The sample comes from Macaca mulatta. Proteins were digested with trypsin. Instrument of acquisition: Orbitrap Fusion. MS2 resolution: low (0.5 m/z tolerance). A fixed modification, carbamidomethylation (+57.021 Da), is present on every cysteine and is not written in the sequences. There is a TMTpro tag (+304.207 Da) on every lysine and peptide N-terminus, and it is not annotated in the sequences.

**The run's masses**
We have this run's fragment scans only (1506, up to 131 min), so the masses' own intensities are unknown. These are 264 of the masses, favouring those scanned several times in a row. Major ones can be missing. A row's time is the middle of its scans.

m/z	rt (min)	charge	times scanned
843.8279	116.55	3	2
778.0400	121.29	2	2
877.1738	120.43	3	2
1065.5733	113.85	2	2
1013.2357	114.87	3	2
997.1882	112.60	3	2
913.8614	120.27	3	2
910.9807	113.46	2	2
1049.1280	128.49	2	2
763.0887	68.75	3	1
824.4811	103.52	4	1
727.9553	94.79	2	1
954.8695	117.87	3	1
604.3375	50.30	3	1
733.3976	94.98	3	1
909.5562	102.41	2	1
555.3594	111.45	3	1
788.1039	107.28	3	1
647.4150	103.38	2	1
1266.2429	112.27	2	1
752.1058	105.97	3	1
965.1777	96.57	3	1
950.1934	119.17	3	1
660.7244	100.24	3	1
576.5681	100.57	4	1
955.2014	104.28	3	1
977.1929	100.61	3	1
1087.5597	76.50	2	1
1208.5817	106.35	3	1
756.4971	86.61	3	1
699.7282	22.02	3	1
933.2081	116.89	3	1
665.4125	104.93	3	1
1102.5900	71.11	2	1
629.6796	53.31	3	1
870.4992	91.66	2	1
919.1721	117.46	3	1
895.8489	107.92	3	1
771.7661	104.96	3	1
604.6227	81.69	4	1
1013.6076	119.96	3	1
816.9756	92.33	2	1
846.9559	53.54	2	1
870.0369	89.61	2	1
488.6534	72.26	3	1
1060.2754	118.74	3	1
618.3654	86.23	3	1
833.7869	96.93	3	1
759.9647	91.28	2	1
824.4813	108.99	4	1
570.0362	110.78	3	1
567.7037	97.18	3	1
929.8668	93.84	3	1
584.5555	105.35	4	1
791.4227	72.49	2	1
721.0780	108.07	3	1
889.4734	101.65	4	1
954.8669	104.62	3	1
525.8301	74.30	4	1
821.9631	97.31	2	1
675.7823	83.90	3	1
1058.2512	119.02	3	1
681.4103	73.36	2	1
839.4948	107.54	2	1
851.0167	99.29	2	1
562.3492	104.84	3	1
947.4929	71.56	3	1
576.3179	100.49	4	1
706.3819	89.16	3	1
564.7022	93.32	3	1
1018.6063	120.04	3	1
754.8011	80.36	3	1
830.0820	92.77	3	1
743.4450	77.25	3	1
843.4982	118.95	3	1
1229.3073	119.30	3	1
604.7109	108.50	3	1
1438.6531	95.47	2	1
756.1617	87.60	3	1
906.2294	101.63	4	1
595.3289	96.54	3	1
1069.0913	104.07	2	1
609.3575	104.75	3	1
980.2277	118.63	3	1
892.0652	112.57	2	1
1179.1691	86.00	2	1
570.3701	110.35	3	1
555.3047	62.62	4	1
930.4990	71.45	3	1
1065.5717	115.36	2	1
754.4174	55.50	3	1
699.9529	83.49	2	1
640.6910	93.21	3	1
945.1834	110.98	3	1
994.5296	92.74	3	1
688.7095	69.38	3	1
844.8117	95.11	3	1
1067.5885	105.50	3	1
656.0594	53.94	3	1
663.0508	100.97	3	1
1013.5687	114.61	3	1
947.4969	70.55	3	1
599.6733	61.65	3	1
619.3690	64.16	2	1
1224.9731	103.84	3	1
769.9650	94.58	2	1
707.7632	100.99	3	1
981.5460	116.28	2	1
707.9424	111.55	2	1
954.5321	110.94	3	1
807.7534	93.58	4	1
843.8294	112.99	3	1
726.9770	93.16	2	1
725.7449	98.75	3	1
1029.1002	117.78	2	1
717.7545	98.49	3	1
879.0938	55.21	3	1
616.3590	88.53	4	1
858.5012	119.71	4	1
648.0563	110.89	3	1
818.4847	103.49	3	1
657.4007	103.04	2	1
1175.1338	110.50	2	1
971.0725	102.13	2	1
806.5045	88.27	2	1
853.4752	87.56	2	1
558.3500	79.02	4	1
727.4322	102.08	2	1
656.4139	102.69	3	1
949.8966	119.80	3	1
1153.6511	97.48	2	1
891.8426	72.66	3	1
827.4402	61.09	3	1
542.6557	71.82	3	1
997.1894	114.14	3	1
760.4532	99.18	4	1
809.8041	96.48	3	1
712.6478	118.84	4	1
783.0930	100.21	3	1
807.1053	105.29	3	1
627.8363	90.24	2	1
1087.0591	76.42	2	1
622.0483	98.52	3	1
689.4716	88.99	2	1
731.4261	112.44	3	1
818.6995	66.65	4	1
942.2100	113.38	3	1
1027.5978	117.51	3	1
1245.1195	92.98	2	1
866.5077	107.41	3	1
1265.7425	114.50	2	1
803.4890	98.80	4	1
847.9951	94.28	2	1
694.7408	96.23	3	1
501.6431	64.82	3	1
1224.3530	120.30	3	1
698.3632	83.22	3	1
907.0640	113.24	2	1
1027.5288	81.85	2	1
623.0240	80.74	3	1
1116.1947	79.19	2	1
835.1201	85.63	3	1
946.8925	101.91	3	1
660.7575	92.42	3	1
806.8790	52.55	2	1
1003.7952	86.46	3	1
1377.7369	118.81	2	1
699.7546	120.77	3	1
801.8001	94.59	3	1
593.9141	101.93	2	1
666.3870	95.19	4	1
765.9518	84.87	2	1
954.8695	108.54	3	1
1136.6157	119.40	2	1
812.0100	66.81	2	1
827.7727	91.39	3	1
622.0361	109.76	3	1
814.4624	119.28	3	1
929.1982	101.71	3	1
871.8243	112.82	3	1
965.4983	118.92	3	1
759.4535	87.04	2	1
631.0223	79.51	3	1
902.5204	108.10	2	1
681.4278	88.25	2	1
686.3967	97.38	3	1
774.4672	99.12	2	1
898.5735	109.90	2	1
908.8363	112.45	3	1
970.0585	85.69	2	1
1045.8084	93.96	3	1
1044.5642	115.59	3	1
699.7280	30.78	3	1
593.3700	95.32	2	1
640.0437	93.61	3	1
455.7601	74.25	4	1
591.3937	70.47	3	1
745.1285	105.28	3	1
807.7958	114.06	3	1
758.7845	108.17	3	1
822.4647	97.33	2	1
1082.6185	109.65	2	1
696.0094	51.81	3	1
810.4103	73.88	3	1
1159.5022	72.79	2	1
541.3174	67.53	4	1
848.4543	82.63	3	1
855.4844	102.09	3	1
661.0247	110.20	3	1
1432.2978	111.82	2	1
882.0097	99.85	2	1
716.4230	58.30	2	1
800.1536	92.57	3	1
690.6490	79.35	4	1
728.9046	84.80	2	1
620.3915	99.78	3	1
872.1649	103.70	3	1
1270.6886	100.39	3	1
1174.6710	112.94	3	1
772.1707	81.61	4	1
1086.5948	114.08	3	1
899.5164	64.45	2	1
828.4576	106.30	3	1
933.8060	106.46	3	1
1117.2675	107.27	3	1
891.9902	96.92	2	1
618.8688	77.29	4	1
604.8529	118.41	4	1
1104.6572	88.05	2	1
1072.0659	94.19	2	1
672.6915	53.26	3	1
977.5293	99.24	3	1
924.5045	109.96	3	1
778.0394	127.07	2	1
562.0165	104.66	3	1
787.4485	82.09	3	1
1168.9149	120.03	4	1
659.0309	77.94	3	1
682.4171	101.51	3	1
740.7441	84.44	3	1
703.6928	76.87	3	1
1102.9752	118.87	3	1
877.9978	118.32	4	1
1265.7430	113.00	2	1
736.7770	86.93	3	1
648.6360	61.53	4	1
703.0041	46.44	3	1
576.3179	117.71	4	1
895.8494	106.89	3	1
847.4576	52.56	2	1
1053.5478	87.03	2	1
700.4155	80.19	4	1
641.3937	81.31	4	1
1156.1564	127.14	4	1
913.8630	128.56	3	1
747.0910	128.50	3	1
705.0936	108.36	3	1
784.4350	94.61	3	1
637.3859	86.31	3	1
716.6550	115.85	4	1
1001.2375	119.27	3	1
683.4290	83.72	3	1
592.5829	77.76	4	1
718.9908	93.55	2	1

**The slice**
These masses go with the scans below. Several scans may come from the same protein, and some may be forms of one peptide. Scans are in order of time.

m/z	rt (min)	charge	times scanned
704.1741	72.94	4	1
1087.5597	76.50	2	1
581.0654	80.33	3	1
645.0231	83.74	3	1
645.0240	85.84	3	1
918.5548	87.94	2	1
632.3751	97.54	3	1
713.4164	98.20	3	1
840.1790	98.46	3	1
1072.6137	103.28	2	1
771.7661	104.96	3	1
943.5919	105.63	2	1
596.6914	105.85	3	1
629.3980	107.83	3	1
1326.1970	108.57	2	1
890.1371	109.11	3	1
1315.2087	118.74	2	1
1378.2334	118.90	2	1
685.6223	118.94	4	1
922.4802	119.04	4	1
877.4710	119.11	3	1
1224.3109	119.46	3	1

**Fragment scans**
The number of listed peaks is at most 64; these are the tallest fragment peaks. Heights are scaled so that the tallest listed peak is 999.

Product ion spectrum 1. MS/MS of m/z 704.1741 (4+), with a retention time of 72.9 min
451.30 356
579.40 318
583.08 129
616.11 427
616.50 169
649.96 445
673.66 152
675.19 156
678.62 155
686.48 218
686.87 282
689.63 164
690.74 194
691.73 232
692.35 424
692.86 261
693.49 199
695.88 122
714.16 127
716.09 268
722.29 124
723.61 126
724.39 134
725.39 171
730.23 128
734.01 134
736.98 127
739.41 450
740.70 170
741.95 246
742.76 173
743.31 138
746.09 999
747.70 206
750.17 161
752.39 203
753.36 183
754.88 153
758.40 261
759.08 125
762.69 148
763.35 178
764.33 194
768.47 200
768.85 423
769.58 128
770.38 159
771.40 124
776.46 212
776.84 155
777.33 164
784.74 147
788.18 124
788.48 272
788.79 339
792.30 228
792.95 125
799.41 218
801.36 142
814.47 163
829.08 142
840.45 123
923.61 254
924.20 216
Interpreted peaks:
mz,ion
451.30,y1
579.40,y2
739.41,y3
923.61,b11(2+)
616.11,b11(3+)
649.96,b12(3+)
746.09,b14(3+)
788.79,b15(3+)
Possible identities:
#1 RPNKPLFTALVTQCQK (very likely)

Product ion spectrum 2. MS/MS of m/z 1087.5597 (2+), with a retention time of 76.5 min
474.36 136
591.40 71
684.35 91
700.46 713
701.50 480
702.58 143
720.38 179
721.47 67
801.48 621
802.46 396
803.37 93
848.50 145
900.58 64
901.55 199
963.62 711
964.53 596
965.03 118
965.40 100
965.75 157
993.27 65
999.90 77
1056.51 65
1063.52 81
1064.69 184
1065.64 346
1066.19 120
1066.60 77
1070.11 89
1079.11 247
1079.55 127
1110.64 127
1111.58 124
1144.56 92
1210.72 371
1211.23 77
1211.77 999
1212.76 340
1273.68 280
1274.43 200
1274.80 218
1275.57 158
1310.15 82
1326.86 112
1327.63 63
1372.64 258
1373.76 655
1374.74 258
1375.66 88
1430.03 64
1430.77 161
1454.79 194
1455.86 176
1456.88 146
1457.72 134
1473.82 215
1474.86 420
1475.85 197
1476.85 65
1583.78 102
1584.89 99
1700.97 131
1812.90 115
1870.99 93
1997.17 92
Interpreted peaks: none made
Possible identities: no reliable match

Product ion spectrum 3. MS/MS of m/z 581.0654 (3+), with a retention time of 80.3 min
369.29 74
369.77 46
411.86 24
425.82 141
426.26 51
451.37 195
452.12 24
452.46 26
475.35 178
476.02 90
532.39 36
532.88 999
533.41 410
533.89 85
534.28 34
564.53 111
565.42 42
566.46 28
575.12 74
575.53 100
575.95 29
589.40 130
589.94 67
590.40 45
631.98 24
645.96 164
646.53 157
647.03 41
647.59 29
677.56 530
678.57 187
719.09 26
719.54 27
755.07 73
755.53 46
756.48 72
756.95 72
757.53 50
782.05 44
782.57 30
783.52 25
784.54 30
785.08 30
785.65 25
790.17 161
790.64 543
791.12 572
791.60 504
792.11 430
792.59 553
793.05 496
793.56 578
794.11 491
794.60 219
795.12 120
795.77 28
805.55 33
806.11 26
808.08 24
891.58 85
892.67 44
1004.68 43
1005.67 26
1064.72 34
Interpreted peaks:
mz,ion
451.37,y1
564.53,y2
677.56,y3
792.59,y4
891.58,y5
1004.68,y6
369.29,b1(2+)
425.82,b2(2+)
475.35,b3(2+)
1064.72,b4
532.88,b4(2+)
589.40,b5(2+)
645.96,b6(2+)
565.42,y2 iso1
678.57,y3 iso1
892.67,y5 iso1
1005.67,y6 iso1
Possible identities:
#1 KIVDLLK (near certain)

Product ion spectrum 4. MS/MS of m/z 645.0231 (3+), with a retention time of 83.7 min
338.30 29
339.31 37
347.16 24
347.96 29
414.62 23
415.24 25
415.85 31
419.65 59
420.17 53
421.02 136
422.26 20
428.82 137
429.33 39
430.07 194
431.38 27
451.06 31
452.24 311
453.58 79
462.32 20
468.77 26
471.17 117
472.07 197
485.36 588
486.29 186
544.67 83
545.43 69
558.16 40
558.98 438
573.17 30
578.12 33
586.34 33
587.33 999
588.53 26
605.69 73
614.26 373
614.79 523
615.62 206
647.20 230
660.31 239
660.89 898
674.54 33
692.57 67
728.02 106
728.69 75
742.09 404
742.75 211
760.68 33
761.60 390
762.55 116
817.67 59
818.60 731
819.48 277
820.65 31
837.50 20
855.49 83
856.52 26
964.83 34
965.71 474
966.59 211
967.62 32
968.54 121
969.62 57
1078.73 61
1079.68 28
Interpreted peaks:
mz,ion
614.79,y2
761.60,y3
818.60,y4
965.71,y5
1078.73,y6
692.57,b3
855.49,b4
968.54,b5
660.31,b8(2+)
742.09,b9(2+)
674.54,b3-H2O
837.50,b4-H2O
615.62,y2 iso1
762.55,y3 iso1
819.48,y4 iso1
856.52,b4 iso1
966.59,y5 iso1
969.62,b5 iso1
1079.68,y6 iso1
Possible identities:
#1 YHSYIFGFYK (near certain)

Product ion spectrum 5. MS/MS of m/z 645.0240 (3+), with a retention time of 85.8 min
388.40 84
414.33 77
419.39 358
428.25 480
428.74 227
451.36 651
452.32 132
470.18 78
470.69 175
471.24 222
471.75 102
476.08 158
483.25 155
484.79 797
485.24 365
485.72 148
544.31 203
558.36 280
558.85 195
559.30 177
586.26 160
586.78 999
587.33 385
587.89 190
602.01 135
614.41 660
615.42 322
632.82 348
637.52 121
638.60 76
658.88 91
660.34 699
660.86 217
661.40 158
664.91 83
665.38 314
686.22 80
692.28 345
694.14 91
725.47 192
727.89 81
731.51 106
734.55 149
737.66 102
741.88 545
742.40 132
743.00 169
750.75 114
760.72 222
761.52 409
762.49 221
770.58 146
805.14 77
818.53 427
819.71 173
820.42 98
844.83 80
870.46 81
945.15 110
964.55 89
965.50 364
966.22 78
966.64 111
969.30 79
The same precursor as scan 4, but 2 min later. Recurring here: that scan's b3, b8(2+), b9(2+), y2, y3, y4 and y5.
Interpreted peaks:
mz,ion
451.36,y1
614.41,y2
761.52,y3
818.53,y4
965.50,y5
483.25,y5(2+)
664.91,y8(2+)
692.28,b3
428.25,b4(2+)
484.79,b5(2+)
558.36,b6(2+)
586.78,b7(2+)
660.34,b8(2+)
741.88,b9(2+)
452.32,y1 iso1
615.42,y2 iso1
762.49,y3 iso1
819.71,y4 iso1
Possible identities:
#1 YHSYIFGFYK (near certain)

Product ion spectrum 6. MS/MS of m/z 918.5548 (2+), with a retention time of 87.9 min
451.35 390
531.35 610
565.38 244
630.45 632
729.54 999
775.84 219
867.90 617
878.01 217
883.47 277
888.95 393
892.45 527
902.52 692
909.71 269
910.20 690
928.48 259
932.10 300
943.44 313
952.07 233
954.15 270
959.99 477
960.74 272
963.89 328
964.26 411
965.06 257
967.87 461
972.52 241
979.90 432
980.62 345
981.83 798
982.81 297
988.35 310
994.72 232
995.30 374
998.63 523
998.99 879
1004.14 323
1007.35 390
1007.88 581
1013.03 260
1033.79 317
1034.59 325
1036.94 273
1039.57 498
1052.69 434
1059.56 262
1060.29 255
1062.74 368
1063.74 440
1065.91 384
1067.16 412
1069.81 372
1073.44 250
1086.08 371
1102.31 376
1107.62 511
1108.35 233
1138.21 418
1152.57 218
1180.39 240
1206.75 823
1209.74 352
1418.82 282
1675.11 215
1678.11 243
Interpreted peaks:
mz,ion
451.35,y1
565.38,y2
1107.62,y6
1206.75,y7
1418.82,y9
531.35,b2
630.45,b3
729.54,b4
909.71,precursor-H2O(2+)
Possible identities:
#1 LLVVWNNQNK (near certain)

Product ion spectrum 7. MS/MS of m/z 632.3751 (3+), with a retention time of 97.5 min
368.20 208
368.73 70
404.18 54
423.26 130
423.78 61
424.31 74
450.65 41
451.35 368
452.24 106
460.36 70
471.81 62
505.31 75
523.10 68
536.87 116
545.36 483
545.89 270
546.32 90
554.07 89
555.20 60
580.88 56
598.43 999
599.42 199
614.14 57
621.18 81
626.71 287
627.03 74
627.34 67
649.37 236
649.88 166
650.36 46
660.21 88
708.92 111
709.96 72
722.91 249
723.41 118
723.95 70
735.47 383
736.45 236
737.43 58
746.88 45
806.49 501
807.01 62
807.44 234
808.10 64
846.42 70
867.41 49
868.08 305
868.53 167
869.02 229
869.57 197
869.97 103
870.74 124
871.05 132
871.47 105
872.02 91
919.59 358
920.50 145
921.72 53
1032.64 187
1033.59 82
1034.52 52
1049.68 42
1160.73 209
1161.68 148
Interpreted peaks:
mz,ion
451.35,y1
598.43,y2
735.47,y3
545.36,y6(2+)
505.31,b2
806.49,b4
919.59,b5
460.36,b5(2+)
1032.64,b6
1160.73,b7
580.88,b7(2+)
649.37,b8(2+)
722.91,b9(2+)
846.42,y4-NH3
626.71,precursor-H2O(3+)
452.24,y1 iso1
599.42,y2 iso1
736.45,y3 iso1
920.50,b5 iso1
1033.59,b6 iso1
1161.68,b7 iso1
Possible identities:
#1 VTWDLLQHFK (near certain)

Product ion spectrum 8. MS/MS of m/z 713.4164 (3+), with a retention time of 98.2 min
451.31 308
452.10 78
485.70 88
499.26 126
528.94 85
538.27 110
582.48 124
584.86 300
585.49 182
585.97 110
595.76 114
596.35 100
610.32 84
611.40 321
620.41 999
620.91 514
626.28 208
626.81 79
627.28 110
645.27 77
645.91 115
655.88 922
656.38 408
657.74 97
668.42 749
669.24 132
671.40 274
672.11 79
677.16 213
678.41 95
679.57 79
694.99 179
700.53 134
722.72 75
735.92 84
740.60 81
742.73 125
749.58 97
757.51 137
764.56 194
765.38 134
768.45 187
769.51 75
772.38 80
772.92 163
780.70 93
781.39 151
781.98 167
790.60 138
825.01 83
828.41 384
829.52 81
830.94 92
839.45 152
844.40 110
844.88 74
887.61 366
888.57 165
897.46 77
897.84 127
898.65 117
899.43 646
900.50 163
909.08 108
Interpreted peaks:
mz,ion
451.31,y1
611.40,y2
668.42,y3
828.41,y4
899.43,y5
626.28,y9(2+)
887.61,b6
584.86,b9(2+)
620.41,b10(2+)
655.88,b11(2+)
735.92,b12(2+)
764.56,b13(2+)
669.24,y3 iso1
829.52,y4 iso1
888.57,b6 iso1
900.50,y5 iso1
Possible identities:
#1 VSLVLAPALAACGCK (near certain)

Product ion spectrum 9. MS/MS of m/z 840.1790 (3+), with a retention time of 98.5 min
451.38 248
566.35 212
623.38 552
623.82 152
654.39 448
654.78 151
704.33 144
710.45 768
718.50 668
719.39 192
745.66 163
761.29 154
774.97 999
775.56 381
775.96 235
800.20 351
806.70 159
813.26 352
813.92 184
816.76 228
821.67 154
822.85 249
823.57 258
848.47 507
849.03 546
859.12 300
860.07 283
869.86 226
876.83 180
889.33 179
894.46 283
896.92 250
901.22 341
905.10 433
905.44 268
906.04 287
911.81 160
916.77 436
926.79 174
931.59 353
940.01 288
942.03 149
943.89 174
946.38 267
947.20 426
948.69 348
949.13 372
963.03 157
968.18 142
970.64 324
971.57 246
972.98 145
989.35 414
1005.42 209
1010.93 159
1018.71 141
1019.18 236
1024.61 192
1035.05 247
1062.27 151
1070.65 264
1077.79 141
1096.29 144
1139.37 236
Interpreted peaks:
mz,ion
451.38,y1
566.35,y2
623.38,y3
710.45,y4
823.57,y5
970.64,y6
806.70,y12(2+)
654.39,b7(2+)
718.50,b8(2+)
774.97,b9(2+)
848.47,b10(2+)
905.10,b11(2+)
948.69,b12(2+)
1018.71,b4-H2O
971.57,y6 iso1
Possible identities:
#1 KVAETAVQLFISGDK (very likely)

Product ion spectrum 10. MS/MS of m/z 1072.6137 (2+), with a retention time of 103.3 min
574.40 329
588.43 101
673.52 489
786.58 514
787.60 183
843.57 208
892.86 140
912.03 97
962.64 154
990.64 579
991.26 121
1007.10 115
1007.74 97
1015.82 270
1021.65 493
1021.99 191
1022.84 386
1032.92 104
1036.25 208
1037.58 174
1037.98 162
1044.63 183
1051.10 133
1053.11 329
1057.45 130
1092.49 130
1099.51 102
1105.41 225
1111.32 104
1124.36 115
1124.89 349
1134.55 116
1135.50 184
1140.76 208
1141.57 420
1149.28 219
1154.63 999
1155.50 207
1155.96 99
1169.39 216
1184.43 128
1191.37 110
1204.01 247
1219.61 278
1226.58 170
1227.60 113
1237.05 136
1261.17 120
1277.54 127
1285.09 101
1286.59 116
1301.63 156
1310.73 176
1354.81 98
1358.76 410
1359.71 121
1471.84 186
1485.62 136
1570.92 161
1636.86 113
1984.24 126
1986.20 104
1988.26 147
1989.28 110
Interpreted peaks: none made
Possible identities: not identified

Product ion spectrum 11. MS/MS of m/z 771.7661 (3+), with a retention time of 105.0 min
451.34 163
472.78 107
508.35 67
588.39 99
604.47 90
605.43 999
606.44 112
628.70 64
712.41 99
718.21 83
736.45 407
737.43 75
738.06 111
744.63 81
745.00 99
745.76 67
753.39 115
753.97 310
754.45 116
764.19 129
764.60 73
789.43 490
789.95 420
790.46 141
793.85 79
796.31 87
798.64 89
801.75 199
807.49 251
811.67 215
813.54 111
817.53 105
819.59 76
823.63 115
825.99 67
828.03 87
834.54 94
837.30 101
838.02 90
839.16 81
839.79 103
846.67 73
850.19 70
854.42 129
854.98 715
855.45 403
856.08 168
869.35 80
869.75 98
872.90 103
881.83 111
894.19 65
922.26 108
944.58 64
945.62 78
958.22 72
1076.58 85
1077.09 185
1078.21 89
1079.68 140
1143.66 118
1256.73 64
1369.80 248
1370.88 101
Interpreted peaks:
mz,ion
451.34,y1
508.35,y2
605.43,y3
736.45,y4
807.49,y5
944.58,y6
472.78,y6(2+)
811.67,b4
1143.66,b7
1256.73,b8
1369.80,b9
753.97,b10(2+)
789.43,b11(2+)
854.98,b12(2+)
588.39,y3-NH3
745.00,b10-H2O(2+)
606.44,y3 iso1
737.43,y4 iso1
1370.88,b9 iso1
Possible identities:
#1 FFVLCGDLIHAMPGK (near certain)

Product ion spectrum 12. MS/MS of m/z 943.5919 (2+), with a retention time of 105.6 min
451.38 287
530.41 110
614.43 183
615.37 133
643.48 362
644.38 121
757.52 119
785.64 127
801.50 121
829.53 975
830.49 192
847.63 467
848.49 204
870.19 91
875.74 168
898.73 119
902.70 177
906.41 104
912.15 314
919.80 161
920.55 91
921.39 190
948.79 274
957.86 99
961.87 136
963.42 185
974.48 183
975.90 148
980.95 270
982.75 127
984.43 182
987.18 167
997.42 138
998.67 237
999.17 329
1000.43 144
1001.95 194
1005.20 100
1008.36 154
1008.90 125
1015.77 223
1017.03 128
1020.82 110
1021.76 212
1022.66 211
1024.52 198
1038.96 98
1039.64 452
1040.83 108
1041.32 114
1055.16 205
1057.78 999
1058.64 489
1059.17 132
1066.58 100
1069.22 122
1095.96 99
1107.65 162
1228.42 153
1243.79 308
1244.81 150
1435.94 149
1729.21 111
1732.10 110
Interpreted peaks:
mz,ion
451.38,y1
847.63,y5
1057.78,y7
1243.79,y8
530.41,b3
643.48,b4
829.53,b5
1039.64,b7
1435.94,b11
1021.76,b7-H2O
801.50,a5
644.38,b4 iso1
830.49,b5 iso1
848.49,y5 iso1
1040.83,b7 iso1
1058.64,y7 iso1
1244.81,y8 iso1
Possible identities:
#1 GPALWPLPLSVK (very likely)

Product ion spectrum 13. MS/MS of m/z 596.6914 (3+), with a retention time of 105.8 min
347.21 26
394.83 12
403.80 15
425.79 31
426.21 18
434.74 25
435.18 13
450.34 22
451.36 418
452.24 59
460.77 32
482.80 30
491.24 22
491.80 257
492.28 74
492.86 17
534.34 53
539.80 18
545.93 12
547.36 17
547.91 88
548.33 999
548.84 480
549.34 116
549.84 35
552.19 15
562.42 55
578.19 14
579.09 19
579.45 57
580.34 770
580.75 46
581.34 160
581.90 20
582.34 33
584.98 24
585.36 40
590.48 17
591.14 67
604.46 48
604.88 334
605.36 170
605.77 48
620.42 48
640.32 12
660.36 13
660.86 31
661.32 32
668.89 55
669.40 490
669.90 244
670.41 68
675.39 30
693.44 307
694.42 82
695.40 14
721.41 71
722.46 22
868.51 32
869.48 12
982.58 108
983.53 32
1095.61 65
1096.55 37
Interpreted peaks:
mz,ion
451.36,y1
580.34,y2
693.44,y3
347.21,y3(2+)
460.77,y5(2+)
534.34,y6(2+)
584.98,y7(2+)
721.41,b4
868.51,b5
434.74,b5(2+)
982.58,b6
491.80,b6(2+)
1095.61,b7
548.33,b7(2+)
604.88,b8(2+)
669.40,b9(2+)
562.42,y2-H2O
675.39,y3-H2O
482.80,b6-H2O(2+)
452.24,y1 iso1
694.42,y3 iso1
722.46,b4 iso1
869.48,b5 iso1
983.53,b6 iso1
1096.55,b7 iso1
Possible identities:
#1 MLATFNLLEK (near certain)

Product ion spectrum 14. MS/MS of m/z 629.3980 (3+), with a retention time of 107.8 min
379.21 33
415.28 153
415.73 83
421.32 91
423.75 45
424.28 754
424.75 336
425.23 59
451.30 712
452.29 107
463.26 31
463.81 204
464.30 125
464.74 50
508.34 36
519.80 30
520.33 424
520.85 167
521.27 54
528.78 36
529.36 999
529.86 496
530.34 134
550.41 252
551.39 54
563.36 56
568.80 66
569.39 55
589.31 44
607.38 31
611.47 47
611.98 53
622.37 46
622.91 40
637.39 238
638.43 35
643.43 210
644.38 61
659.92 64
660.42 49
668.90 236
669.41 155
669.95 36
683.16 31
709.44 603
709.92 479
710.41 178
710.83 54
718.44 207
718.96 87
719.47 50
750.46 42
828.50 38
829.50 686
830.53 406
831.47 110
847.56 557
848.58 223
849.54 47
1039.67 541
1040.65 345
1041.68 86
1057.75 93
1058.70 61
The same neutral mass as scan 12, at another charge, but 2 min later. Recurring here: scan 12's b4, b5, b7, y1, y5 and y7.
Interpreted peaks:
mz,ion
451.30,y1
550.41,y2
637.39,y3
750.46,y4
847.56,y5
424.28,y5(2+)
1057.75,y7
529.36,y7(2+)
622.37,y8(2+)
643.43,b4
829.50,b5
463.81,b6(2+)
1039.67,b7
520.33,b7(2+)
668.90,b10(2+)
718.44,b11(2+)
659.92,b10-H2O(2+)
709.44,b11-H2O(2+)
415.28,b5(2+) or y5-H2O(2+)
452.29,y1 iso1
551.39,y2 iso1
638.43,y3 iso1
644.38,b4 iso1
830.53,b5 iso1
848.58,y5 iso1
1040.65,b7 iso1
1058.70,y7 iso1
Possible identities:
#1 GPALWPLPLSVK (near certain)

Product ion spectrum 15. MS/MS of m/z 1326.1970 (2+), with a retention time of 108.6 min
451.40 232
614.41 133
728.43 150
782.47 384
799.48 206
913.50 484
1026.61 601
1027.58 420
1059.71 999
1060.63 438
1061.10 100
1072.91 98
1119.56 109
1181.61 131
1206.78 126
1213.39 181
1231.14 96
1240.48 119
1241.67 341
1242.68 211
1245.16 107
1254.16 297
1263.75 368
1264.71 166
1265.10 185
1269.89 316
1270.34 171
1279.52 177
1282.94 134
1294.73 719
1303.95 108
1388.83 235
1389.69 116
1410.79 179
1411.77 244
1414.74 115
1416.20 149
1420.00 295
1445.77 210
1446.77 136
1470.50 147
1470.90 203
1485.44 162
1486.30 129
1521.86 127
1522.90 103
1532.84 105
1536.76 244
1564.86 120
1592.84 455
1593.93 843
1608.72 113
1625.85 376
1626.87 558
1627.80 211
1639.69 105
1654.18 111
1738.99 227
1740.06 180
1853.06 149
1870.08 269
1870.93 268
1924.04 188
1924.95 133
Interpreted peaks:
mz,ion
451.40,y1
614.41,y2
728.43,y3
799.48,y4
1059.71,y6
1206.78,y7
1263.75,y8
1410.79,y9
1625.85,y11
1738.99,y12
1870.08,y13
782.47,b4
913.50,b5
1026.61,b6
1241.67,b8
1388.83,b9
1445.77,b10
1592.84,b11
1853.06,b13
1924.04,b14
1521.86,y10-NH3
1564.86,a11
1027.58,b6 iso1
1060.63,y6 iso1
1242.68,b8 iso1
1264.71,y8 iso1
1389.69,b9 iso1
1446.77,b10 iso1
1522.90,y10-NH3 iso1
1740.06,y12 iso1
1870.93,y13 iso1
1924.95,b14 iso1
Possible identities:
#1 YSNIMISQFGFPYANYK (near certain)

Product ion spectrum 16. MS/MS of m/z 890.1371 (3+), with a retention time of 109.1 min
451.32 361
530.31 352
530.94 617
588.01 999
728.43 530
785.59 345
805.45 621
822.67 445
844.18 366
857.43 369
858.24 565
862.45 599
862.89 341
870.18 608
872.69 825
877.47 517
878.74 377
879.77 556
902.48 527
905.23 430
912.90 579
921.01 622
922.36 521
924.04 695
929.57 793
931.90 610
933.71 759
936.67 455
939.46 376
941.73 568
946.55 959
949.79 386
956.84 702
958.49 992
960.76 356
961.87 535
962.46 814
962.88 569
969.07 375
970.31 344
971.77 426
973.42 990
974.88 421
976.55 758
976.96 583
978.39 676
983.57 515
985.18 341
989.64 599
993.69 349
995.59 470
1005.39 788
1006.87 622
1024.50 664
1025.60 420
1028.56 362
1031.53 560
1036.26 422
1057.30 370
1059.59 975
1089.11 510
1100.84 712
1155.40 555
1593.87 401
Interpreted peaks:
mz,ion
451.32,y1
728.43,y3
962.46,y5
1059.59,y6
870.18,y12(2+)
1057.30,y15(2+)
1100.84,y16(2+)
929.57,b5
Possible identities:
#1 YSNIM(+15.99)ISQFGFPYANYK isolated at M+1 (long shot)

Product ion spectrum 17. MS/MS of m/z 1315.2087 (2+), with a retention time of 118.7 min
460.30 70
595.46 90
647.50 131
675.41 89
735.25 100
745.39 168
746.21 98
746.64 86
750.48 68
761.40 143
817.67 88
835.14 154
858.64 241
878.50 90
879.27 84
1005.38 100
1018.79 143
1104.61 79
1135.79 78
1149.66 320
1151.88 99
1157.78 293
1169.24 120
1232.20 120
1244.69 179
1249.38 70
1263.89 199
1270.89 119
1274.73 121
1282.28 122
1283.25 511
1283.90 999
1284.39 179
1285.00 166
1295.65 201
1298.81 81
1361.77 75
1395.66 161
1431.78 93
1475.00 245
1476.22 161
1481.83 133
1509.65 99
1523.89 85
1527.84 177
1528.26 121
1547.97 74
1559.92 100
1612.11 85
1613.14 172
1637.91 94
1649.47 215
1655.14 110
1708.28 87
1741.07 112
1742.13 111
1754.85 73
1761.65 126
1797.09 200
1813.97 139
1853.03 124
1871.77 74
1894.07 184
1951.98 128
Interpreted peaks:
mz,ion
745.39,y3
858.64,y4
1135.79,y6
1612.11,y10
647.50,b3
1018.79,b7
1149.66,b8
1395.66,b10
1754.85,b13-NH3
746.21,y3 iso1
Possible identities:
#1 NLDSNAVMVM(+15.99)VNYIFFK (likely)
#2 NLDSNAVM(+15.99)VMVNYIFFK (long shot)
The doubt is over which residue is modified.

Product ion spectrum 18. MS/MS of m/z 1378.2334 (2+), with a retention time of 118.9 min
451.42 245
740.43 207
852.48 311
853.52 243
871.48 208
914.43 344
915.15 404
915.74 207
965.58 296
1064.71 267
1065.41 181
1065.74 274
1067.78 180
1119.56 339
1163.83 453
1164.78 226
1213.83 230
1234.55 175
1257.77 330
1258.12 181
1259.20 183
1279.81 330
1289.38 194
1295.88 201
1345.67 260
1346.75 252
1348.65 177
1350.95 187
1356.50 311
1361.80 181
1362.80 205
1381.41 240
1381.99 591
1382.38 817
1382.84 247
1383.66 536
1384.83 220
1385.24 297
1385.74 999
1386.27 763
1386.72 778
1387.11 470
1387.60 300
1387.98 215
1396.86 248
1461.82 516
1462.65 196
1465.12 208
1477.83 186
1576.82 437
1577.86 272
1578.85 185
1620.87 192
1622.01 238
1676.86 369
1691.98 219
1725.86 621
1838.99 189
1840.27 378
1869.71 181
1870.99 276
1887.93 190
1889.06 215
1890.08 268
Interpreted peaks:
mz,ion
451.42,y1
740.43,y4
1477.83,y10
1691.98,y12
852.48,b5
965.58,b6
1064.71,b7
1163.83,b8
1620.87,b12
1164.78,b8 iso1
1622.01,b12 iso1
Possible identities:
#1 ALFTDLVVDVQDTFM(+15.99)SAMK (likely)
#2 ALFTDLVVDVQDTFMSAM(+15.99)K (long shot)
The doubt is over which residue is modified.

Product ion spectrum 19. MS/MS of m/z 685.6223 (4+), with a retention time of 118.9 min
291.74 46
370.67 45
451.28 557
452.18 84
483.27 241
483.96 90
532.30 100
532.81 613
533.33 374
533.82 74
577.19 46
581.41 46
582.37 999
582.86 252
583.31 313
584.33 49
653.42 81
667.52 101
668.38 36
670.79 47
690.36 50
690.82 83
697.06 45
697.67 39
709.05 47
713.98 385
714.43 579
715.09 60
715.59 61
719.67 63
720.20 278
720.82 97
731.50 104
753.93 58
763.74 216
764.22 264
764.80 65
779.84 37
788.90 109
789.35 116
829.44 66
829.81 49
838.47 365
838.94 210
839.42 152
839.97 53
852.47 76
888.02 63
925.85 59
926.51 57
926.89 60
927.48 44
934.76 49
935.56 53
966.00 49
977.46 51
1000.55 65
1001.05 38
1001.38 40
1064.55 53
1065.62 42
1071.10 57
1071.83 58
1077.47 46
Interpreted peaks:
mz,ion
451.28,y1
582.37,y2
653.42,y3
731.50,y10(2+)
789.35,y11(2+)
838.47,y12(2+)
888.02,y13(2+)
483.27,b6(2+)
1064.55,b7
532.81,b7(2+)
452.18,y1 iso1
1065.62,b7 iso1
Possible identities:
#1 ALFTDLVVDVQDTFMSAMK (near certain)

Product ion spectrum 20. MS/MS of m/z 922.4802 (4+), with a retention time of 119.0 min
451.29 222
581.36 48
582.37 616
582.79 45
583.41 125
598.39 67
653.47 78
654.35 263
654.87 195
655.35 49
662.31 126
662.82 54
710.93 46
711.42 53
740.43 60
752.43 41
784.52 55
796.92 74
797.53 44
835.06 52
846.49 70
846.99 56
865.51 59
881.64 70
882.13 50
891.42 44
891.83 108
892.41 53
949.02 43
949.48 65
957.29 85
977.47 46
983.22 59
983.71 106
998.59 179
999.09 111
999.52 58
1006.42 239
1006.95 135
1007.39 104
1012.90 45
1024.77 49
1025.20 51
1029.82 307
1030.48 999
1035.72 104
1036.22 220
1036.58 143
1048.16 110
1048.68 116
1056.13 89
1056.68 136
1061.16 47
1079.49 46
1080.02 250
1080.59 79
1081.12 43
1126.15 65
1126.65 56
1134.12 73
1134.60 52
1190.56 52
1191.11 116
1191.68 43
Against scan 19, the neutral mass is about 947.43 Da heavier. The peaks in common include scan 19's y1, y2 and y3.
Interpreted peaks:
mz,ion
451.29,y1
582.37,y2
653.47,y3
740.43,y4
1134.12,y17(2+)
752.43,b4
865.51,b5
949.02,b15(2+)
998.59,b16(2+)
1048.16,b17(2+)
Possible identities:
#1 DGFQLSLGNALFTDLVVDVQDTFM(+15.99)SAMK (very likely)

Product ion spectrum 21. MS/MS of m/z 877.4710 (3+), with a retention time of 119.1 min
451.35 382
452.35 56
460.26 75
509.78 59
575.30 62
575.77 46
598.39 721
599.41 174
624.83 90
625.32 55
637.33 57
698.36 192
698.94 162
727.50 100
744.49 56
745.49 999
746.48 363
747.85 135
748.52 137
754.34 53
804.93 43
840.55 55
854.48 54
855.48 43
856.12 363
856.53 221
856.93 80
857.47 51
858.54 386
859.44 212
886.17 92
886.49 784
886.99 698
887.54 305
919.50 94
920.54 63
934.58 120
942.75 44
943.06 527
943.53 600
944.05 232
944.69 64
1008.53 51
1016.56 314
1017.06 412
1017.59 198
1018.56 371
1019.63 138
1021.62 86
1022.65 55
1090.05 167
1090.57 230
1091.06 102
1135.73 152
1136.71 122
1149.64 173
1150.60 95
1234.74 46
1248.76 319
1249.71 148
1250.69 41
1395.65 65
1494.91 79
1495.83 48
Interpreted peaks:
mz,ion
451.35,y1
598.39,y2
745.49,y3
858.54,y4
1021.62,y5
1135.73,y6
1234.74,y7
856.12,y11(2+)
919.50,b6
1018.56,b7
509.78,b7(2+)
1149.64,b8
575.30,b8(2+)
1248.76,b9
624.83,b9(2+)
1395.65,b10
698.36,b10(2+)
1494.91,b11
747.85,b11(2+)
804.93,b12(2+)
886.49,b13(2+)
943.06,b14(2+)
1016.56,b15(2+)
1090.05,b16(2+)
727.50,y3-H2O
840.55,y4-H2O
452.35,y1 iso1
599.41,y2 iso1
746.48,y3 iso1
859.44,y4 iso1
920.54,b6 iso1
1019.63,b7 iso1
1022.65,y5 iso1
1136.71,y6 iso1
1150.60,b8 iso1
1249.71,b9 iso1
1495.83,b11 iso1
Possible identities:
#1 NLDSNAVMVM(+15.99)VNYIFFK isolated at M+1 (likely)
#2 NLDSNAVMVM(+15.99)VN(+0.98)YIFFK (long shot)
Either deamidation, or the instrument picked a heavier isotope.

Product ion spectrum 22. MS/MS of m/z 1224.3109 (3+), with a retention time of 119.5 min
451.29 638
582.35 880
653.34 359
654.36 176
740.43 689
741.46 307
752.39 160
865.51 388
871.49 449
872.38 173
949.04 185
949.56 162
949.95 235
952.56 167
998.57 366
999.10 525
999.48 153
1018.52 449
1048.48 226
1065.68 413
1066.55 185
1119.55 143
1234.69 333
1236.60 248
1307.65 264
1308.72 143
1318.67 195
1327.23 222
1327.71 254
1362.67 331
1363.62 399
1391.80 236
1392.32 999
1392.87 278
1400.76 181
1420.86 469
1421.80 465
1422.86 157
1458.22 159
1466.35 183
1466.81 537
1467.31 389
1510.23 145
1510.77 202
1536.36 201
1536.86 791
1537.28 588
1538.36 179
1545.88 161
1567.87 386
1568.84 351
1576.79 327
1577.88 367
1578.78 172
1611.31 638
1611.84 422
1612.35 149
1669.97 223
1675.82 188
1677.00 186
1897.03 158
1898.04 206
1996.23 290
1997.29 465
Against scan 20, this peptide measures about 15.98 Da lighter. The peaks in common include that scan's b4, b5, b15(2+), b16(2+), y1, y2, y3 and y4.
Interpreted peaks:
mz,ion
451.29,y1
582.35,y2
653.34,y3
740.43,y4
871.49,y5
1018.52,y6
1119.55,y7
1234.69,y8
1362.67,y9
1576.79,y11
1675.82,y12
752.39,b4
865.51,b5
952.56,b6
1065.68,b7
1236.60,b9
1307.65,b10
1420.86,b11
1567.87,b12
1897.03,b15
949.04,b15(2+)
1996.23,b16
998.57,b16(2+)
1327.23,b22(2+)
1400.76,b23(2+)
1466.35,b24(2+)
1510.23,b25(2+)
1391.80,b23-H2O(2+)
1536.36,b26-H2O(2+)
1048.48,b17(2+) or b7-NH3
1318.67,b22-H2O(2+) or b22-NH3(2+)
654.36,y3 iso1
741.46,y4 iso1
872.38,y5 iso1
1066.55,b7 iso1
1308.72,b10 iso1
1421.80,b11 iso1
1568.84,b12 iso1
1577.88,y11 iso1
1677.00,y12 iso1
1898.04,b15 iso1
Possible identities:
#1 DGFQLSLGNALFTDLVVDVQDTFMSAMK (near certain)

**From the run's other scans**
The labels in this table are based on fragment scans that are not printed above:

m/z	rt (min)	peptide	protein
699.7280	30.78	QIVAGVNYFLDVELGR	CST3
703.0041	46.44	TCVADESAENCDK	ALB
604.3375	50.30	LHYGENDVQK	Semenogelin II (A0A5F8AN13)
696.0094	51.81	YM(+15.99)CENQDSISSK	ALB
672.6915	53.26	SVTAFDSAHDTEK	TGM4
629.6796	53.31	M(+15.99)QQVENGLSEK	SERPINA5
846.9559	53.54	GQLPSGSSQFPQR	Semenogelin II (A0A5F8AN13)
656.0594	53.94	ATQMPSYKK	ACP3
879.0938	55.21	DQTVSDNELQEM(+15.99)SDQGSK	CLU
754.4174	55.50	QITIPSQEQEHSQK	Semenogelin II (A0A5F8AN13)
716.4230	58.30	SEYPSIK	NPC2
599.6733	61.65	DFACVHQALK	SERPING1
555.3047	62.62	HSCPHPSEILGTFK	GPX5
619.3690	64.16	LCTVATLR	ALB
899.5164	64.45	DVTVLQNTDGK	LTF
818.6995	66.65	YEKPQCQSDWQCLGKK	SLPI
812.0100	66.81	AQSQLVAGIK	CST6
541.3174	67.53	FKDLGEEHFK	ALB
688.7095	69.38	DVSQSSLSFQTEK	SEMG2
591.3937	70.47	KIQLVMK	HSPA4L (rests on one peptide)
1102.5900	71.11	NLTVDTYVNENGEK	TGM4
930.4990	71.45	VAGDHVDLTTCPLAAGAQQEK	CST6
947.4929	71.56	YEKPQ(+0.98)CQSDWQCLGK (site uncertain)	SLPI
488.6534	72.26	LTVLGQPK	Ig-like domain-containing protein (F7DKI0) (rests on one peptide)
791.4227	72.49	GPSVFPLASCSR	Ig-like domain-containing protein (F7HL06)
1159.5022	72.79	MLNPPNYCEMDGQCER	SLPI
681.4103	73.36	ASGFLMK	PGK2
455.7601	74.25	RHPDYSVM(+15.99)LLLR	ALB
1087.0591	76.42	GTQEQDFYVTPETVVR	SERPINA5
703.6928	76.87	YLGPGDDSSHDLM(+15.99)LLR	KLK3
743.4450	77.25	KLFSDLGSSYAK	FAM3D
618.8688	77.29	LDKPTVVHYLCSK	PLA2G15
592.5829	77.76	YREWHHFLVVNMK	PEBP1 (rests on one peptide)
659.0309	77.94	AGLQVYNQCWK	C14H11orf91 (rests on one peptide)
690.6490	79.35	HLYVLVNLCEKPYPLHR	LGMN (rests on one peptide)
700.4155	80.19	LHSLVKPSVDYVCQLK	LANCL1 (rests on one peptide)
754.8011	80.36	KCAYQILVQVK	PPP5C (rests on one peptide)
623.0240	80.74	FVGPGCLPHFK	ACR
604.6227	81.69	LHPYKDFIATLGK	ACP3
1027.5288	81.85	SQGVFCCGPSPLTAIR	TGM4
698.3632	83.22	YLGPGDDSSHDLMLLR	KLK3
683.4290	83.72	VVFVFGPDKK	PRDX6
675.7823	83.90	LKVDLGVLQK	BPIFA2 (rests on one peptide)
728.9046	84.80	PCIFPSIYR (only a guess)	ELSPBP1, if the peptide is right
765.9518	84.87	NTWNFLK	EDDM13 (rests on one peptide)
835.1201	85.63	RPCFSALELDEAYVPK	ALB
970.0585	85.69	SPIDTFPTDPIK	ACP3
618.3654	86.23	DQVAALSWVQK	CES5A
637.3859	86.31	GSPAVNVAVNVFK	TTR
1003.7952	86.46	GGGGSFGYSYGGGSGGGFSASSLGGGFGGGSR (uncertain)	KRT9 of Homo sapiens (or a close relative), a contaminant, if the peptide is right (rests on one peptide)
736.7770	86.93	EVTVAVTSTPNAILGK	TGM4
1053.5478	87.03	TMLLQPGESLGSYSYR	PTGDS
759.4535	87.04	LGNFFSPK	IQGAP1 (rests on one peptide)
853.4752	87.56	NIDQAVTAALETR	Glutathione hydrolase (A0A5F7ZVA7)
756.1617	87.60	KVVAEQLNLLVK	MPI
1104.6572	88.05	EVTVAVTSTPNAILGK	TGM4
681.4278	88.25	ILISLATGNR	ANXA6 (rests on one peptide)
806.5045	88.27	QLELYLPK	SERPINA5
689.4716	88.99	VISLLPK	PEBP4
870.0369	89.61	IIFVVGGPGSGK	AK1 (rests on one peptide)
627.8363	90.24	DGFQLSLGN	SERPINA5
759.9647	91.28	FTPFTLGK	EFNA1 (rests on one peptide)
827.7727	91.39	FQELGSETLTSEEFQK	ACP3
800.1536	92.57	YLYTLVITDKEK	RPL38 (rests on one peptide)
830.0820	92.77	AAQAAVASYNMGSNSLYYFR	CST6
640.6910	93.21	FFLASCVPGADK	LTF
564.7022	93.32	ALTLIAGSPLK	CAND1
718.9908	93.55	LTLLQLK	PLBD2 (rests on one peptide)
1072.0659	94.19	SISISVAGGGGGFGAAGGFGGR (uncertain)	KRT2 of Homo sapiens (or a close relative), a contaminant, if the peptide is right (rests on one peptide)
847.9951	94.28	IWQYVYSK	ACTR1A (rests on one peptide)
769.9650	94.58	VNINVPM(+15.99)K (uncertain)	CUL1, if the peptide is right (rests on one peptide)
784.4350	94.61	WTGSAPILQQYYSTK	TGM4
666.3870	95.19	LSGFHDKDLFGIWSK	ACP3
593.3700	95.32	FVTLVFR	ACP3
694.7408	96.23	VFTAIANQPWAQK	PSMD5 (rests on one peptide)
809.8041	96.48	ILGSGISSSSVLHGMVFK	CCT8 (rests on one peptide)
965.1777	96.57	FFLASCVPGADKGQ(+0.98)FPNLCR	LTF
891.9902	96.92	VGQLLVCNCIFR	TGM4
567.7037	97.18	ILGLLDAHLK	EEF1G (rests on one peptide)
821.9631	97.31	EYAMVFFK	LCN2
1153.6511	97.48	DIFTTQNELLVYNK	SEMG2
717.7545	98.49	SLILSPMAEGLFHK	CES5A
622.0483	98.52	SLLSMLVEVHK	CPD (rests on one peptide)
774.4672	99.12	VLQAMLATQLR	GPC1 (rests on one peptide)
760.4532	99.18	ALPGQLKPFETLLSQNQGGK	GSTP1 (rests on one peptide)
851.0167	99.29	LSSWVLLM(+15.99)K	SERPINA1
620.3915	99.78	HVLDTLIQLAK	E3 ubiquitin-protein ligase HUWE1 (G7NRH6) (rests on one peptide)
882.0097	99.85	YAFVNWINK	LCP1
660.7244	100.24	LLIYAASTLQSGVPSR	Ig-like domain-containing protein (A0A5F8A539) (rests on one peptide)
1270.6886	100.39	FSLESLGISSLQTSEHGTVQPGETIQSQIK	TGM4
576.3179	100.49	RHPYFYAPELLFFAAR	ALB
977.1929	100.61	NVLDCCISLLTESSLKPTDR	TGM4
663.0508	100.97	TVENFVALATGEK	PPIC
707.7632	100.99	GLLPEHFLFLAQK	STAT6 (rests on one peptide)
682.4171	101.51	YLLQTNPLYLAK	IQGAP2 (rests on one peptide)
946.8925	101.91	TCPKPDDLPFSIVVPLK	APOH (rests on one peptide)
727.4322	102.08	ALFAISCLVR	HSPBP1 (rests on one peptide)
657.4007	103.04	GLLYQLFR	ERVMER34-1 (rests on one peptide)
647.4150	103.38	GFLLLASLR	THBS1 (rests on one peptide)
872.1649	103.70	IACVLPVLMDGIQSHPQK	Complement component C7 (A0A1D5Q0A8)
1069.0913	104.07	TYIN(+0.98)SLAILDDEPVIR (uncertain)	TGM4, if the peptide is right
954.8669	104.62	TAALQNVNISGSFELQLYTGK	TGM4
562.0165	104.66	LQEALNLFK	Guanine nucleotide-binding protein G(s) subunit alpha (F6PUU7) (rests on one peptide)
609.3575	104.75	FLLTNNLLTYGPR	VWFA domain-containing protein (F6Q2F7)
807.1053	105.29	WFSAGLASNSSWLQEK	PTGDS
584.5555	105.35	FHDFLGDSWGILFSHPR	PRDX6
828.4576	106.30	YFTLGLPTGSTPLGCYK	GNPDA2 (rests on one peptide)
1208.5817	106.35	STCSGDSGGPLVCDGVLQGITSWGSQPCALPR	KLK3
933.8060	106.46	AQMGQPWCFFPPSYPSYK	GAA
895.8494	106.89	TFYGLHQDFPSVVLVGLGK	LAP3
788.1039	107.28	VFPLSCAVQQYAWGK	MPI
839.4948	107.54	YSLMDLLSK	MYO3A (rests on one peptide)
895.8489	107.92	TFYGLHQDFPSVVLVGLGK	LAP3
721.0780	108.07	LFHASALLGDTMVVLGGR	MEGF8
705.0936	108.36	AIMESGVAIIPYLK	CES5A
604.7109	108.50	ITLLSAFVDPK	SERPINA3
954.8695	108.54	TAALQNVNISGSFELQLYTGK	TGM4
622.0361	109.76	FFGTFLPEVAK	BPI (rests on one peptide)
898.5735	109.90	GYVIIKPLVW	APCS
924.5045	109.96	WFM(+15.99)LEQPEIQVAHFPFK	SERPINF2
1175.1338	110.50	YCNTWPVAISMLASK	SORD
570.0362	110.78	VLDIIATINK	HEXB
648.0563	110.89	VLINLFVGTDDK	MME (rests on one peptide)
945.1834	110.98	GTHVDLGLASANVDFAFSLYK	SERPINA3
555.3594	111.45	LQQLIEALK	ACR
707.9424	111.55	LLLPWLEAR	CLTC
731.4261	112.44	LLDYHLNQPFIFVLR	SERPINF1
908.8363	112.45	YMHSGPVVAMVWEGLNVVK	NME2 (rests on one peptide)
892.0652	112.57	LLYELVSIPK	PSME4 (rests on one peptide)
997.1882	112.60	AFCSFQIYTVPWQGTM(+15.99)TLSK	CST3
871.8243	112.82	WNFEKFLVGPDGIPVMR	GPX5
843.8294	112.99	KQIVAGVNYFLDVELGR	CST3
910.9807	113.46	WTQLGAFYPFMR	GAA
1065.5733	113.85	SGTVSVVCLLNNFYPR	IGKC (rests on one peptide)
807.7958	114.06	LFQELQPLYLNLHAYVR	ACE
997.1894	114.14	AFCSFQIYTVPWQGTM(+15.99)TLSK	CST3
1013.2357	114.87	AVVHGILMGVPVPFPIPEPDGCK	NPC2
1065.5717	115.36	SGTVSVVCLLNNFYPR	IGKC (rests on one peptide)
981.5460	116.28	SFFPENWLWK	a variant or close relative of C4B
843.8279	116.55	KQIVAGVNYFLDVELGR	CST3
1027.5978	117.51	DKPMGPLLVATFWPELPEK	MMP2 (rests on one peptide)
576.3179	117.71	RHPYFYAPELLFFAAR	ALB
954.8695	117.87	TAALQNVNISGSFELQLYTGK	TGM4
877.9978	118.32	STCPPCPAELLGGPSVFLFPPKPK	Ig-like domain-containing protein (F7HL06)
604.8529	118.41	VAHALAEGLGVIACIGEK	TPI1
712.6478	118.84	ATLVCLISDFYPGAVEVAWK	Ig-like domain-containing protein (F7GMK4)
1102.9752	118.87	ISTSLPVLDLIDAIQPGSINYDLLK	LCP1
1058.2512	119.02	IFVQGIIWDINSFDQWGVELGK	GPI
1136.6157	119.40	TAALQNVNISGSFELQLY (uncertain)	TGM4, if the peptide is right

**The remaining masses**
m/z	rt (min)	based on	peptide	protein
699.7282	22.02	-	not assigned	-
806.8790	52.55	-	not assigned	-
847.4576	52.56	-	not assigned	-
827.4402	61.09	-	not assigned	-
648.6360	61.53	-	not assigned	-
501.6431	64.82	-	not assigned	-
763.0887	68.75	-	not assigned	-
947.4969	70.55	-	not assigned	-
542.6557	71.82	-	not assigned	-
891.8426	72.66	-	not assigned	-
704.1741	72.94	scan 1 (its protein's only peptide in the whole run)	RPNKPLFTALVTQCQK	NAXE (rests on one peptide)
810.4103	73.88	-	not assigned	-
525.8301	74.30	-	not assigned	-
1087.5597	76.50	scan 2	not assigned	-
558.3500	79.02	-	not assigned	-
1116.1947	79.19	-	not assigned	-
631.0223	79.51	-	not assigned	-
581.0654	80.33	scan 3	KIVDLLK	SERPINA5
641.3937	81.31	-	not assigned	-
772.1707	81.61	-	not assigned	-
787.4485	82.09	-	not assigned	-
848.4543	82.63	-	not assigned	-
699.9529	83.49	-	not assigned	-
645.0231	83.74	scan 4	YHSYIFGFYK	HEXB
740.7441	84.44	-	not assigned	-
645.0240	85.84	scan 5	YHSYIFGFYK	HEXB
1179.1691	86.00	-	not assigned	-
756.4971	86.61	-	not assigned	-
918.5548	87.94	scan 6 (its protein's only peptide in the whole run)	LLVVWNNQNK	EXT2 (rests on one peptide)
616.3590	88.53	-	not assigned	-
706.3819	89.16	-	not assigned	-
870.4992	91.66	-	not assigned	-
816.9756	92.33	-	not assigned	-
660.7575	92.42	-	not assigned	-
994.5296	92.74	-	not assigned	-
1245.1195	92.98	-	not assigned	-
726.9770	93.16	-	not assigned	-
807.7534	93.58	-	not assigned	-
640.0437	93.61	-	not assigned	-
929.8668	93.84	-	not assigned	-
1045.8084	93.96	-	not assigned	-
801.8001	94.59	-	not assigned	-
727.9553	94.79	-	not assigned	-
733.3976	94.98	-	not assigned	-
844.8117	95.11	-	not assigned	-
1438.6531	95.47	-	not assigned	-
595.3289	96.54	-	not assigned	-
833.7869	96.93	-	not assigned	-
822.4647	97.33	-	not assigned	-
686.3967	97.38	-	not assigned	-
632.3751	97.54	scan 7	VTWDLLQHFK	ABC transporter domain-containing protein (A0A5F8AR55)
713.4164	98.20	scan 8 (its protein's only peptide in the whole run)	VSLVLAPALAACGCK	Thymidine phosphorylase (F7GLL4) (rests on one peptide)
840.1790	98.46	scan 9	KVAETAVQLFISGDK	ETF1
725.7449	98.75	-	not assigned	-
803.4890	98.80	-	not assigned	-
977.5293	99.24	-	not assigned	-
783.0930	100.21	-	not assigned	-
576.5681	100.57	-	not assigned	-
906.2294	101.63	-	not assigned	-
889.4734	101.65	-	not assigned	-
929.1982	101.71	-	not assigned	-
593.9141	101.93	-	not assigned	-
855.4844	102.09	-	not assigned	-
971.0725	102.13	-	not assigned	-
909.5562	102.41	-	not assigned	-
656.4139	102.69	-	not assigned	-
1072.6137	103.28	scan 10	not assigned	-
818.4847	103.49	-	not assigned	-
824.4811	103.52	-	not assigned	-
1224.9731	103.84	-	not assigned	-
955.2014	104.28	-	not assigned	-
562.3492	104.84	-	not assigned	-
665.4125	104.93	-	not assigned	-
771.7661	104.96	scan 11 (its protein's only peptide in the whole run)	FFVLCGDLIHAMPGK	CPPED1 (rests on one peptide)
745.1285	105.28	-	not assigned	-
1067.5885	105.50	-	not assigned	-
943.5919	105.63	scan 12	GPALWPLPLSVK	HEXB
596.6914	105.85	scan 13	MLATFNLLEK	ABC transporter domain-containing protein (A0A5F8AR55)
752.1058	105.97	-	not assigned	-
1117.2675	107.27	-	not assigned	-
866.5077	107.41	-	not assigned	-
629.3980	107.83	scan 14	GPALWPLPLSVK	HEXB
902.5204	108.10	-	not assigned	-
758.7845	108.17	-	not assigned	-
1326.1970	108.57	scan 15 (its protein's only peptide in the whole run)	YSNIMISQFGFPYANYK	EXTL2 (rests on one peptide)
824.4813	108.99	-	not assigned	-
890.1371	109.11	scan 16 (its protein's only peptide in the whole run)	YSNIM(+15.99)ISQFGFPYANYK isolated at M+1 (only a guess)	EXTL2, if the peptide is right (rests on one peptide)
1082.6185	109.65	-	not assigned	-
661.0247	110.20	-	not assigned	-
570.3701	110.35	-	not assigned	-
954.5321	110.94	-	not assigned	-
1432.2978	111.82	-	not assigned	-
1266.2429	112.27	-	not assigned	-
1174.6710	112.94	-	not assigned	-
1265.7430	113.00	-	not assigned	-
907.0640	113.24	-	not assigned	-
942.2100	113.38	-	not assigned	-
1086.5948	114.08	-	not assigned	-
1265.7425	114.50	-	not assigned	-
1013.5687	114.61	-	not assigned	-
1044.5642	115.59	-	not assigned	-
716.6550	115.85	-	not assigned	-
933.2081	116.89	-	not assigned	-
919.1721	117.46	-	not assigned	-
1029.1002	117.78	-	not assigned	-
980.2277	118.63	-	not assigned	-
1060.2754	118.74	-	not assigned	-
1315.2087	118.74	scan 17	NLDSNAVMVM(+15.99)VNYIFFK (site uncertain)	SERPINA5
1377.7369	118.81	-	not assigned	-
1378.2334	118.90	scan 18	ALFTDLVVDVQDTFM(+15.99)SAMK (uncertain)	SERPINA5, if the peptide is right
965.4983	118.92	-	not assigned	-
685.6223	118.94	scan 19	ALFTDLVVDVQDTFMSAMK	SERPINA5
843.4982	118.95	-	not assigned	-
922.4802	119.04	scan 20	DGFQLSLGNALFTDLVVDVQDTFM(+15.99)SAMK	SERPINA5
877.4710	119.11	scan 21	NLDSNAVMVM(+15.99)VNYIFFK isolated at M+1 (uncertain)	SERPINA5
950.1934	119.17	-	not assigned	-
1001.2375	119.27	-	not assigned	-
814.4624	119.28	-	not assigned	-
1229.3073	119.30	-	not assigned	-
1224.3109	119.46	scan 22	DGFQLSLGNALFTDLVVDVQDTFMSAMK	SERPINA5
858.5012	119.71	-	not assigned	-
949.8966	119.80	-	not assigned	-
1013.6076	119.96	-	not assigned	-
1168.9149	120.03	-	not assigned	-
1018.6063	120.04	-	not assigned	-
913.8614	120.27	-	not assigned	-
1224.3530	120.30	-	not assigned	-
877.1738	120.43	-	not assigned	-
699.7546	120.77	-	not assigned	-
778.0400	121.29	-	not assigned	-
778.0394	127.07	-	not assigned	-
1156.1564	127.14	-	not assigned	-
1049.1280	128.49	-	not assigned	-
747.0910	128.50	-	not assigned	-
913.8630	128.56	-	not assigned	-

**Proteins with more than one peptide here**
- Scans 3, 17, 19, 20, 21 and 22: 4 peptides of Serpin family A member 5 (SERPINA5, A0A5F8AF89). These scans cover residues 226-253 and 286-309 of its 1039 residues. Scan 18 may belong here too.
- Scans 4, 5, 12 and 14: 2 peptides of Beta-hexosaminidase (HEXB, A0A5F7ZGX4). These scans cover residues 53-64 and 101-110 of its 557 residues.
- Scans 7 and 13: 2 peptides of ABC transporter domain-containing protein (A0A5F8AR55). These scans cover residues 9-18 and 63-72 of its 155 residues.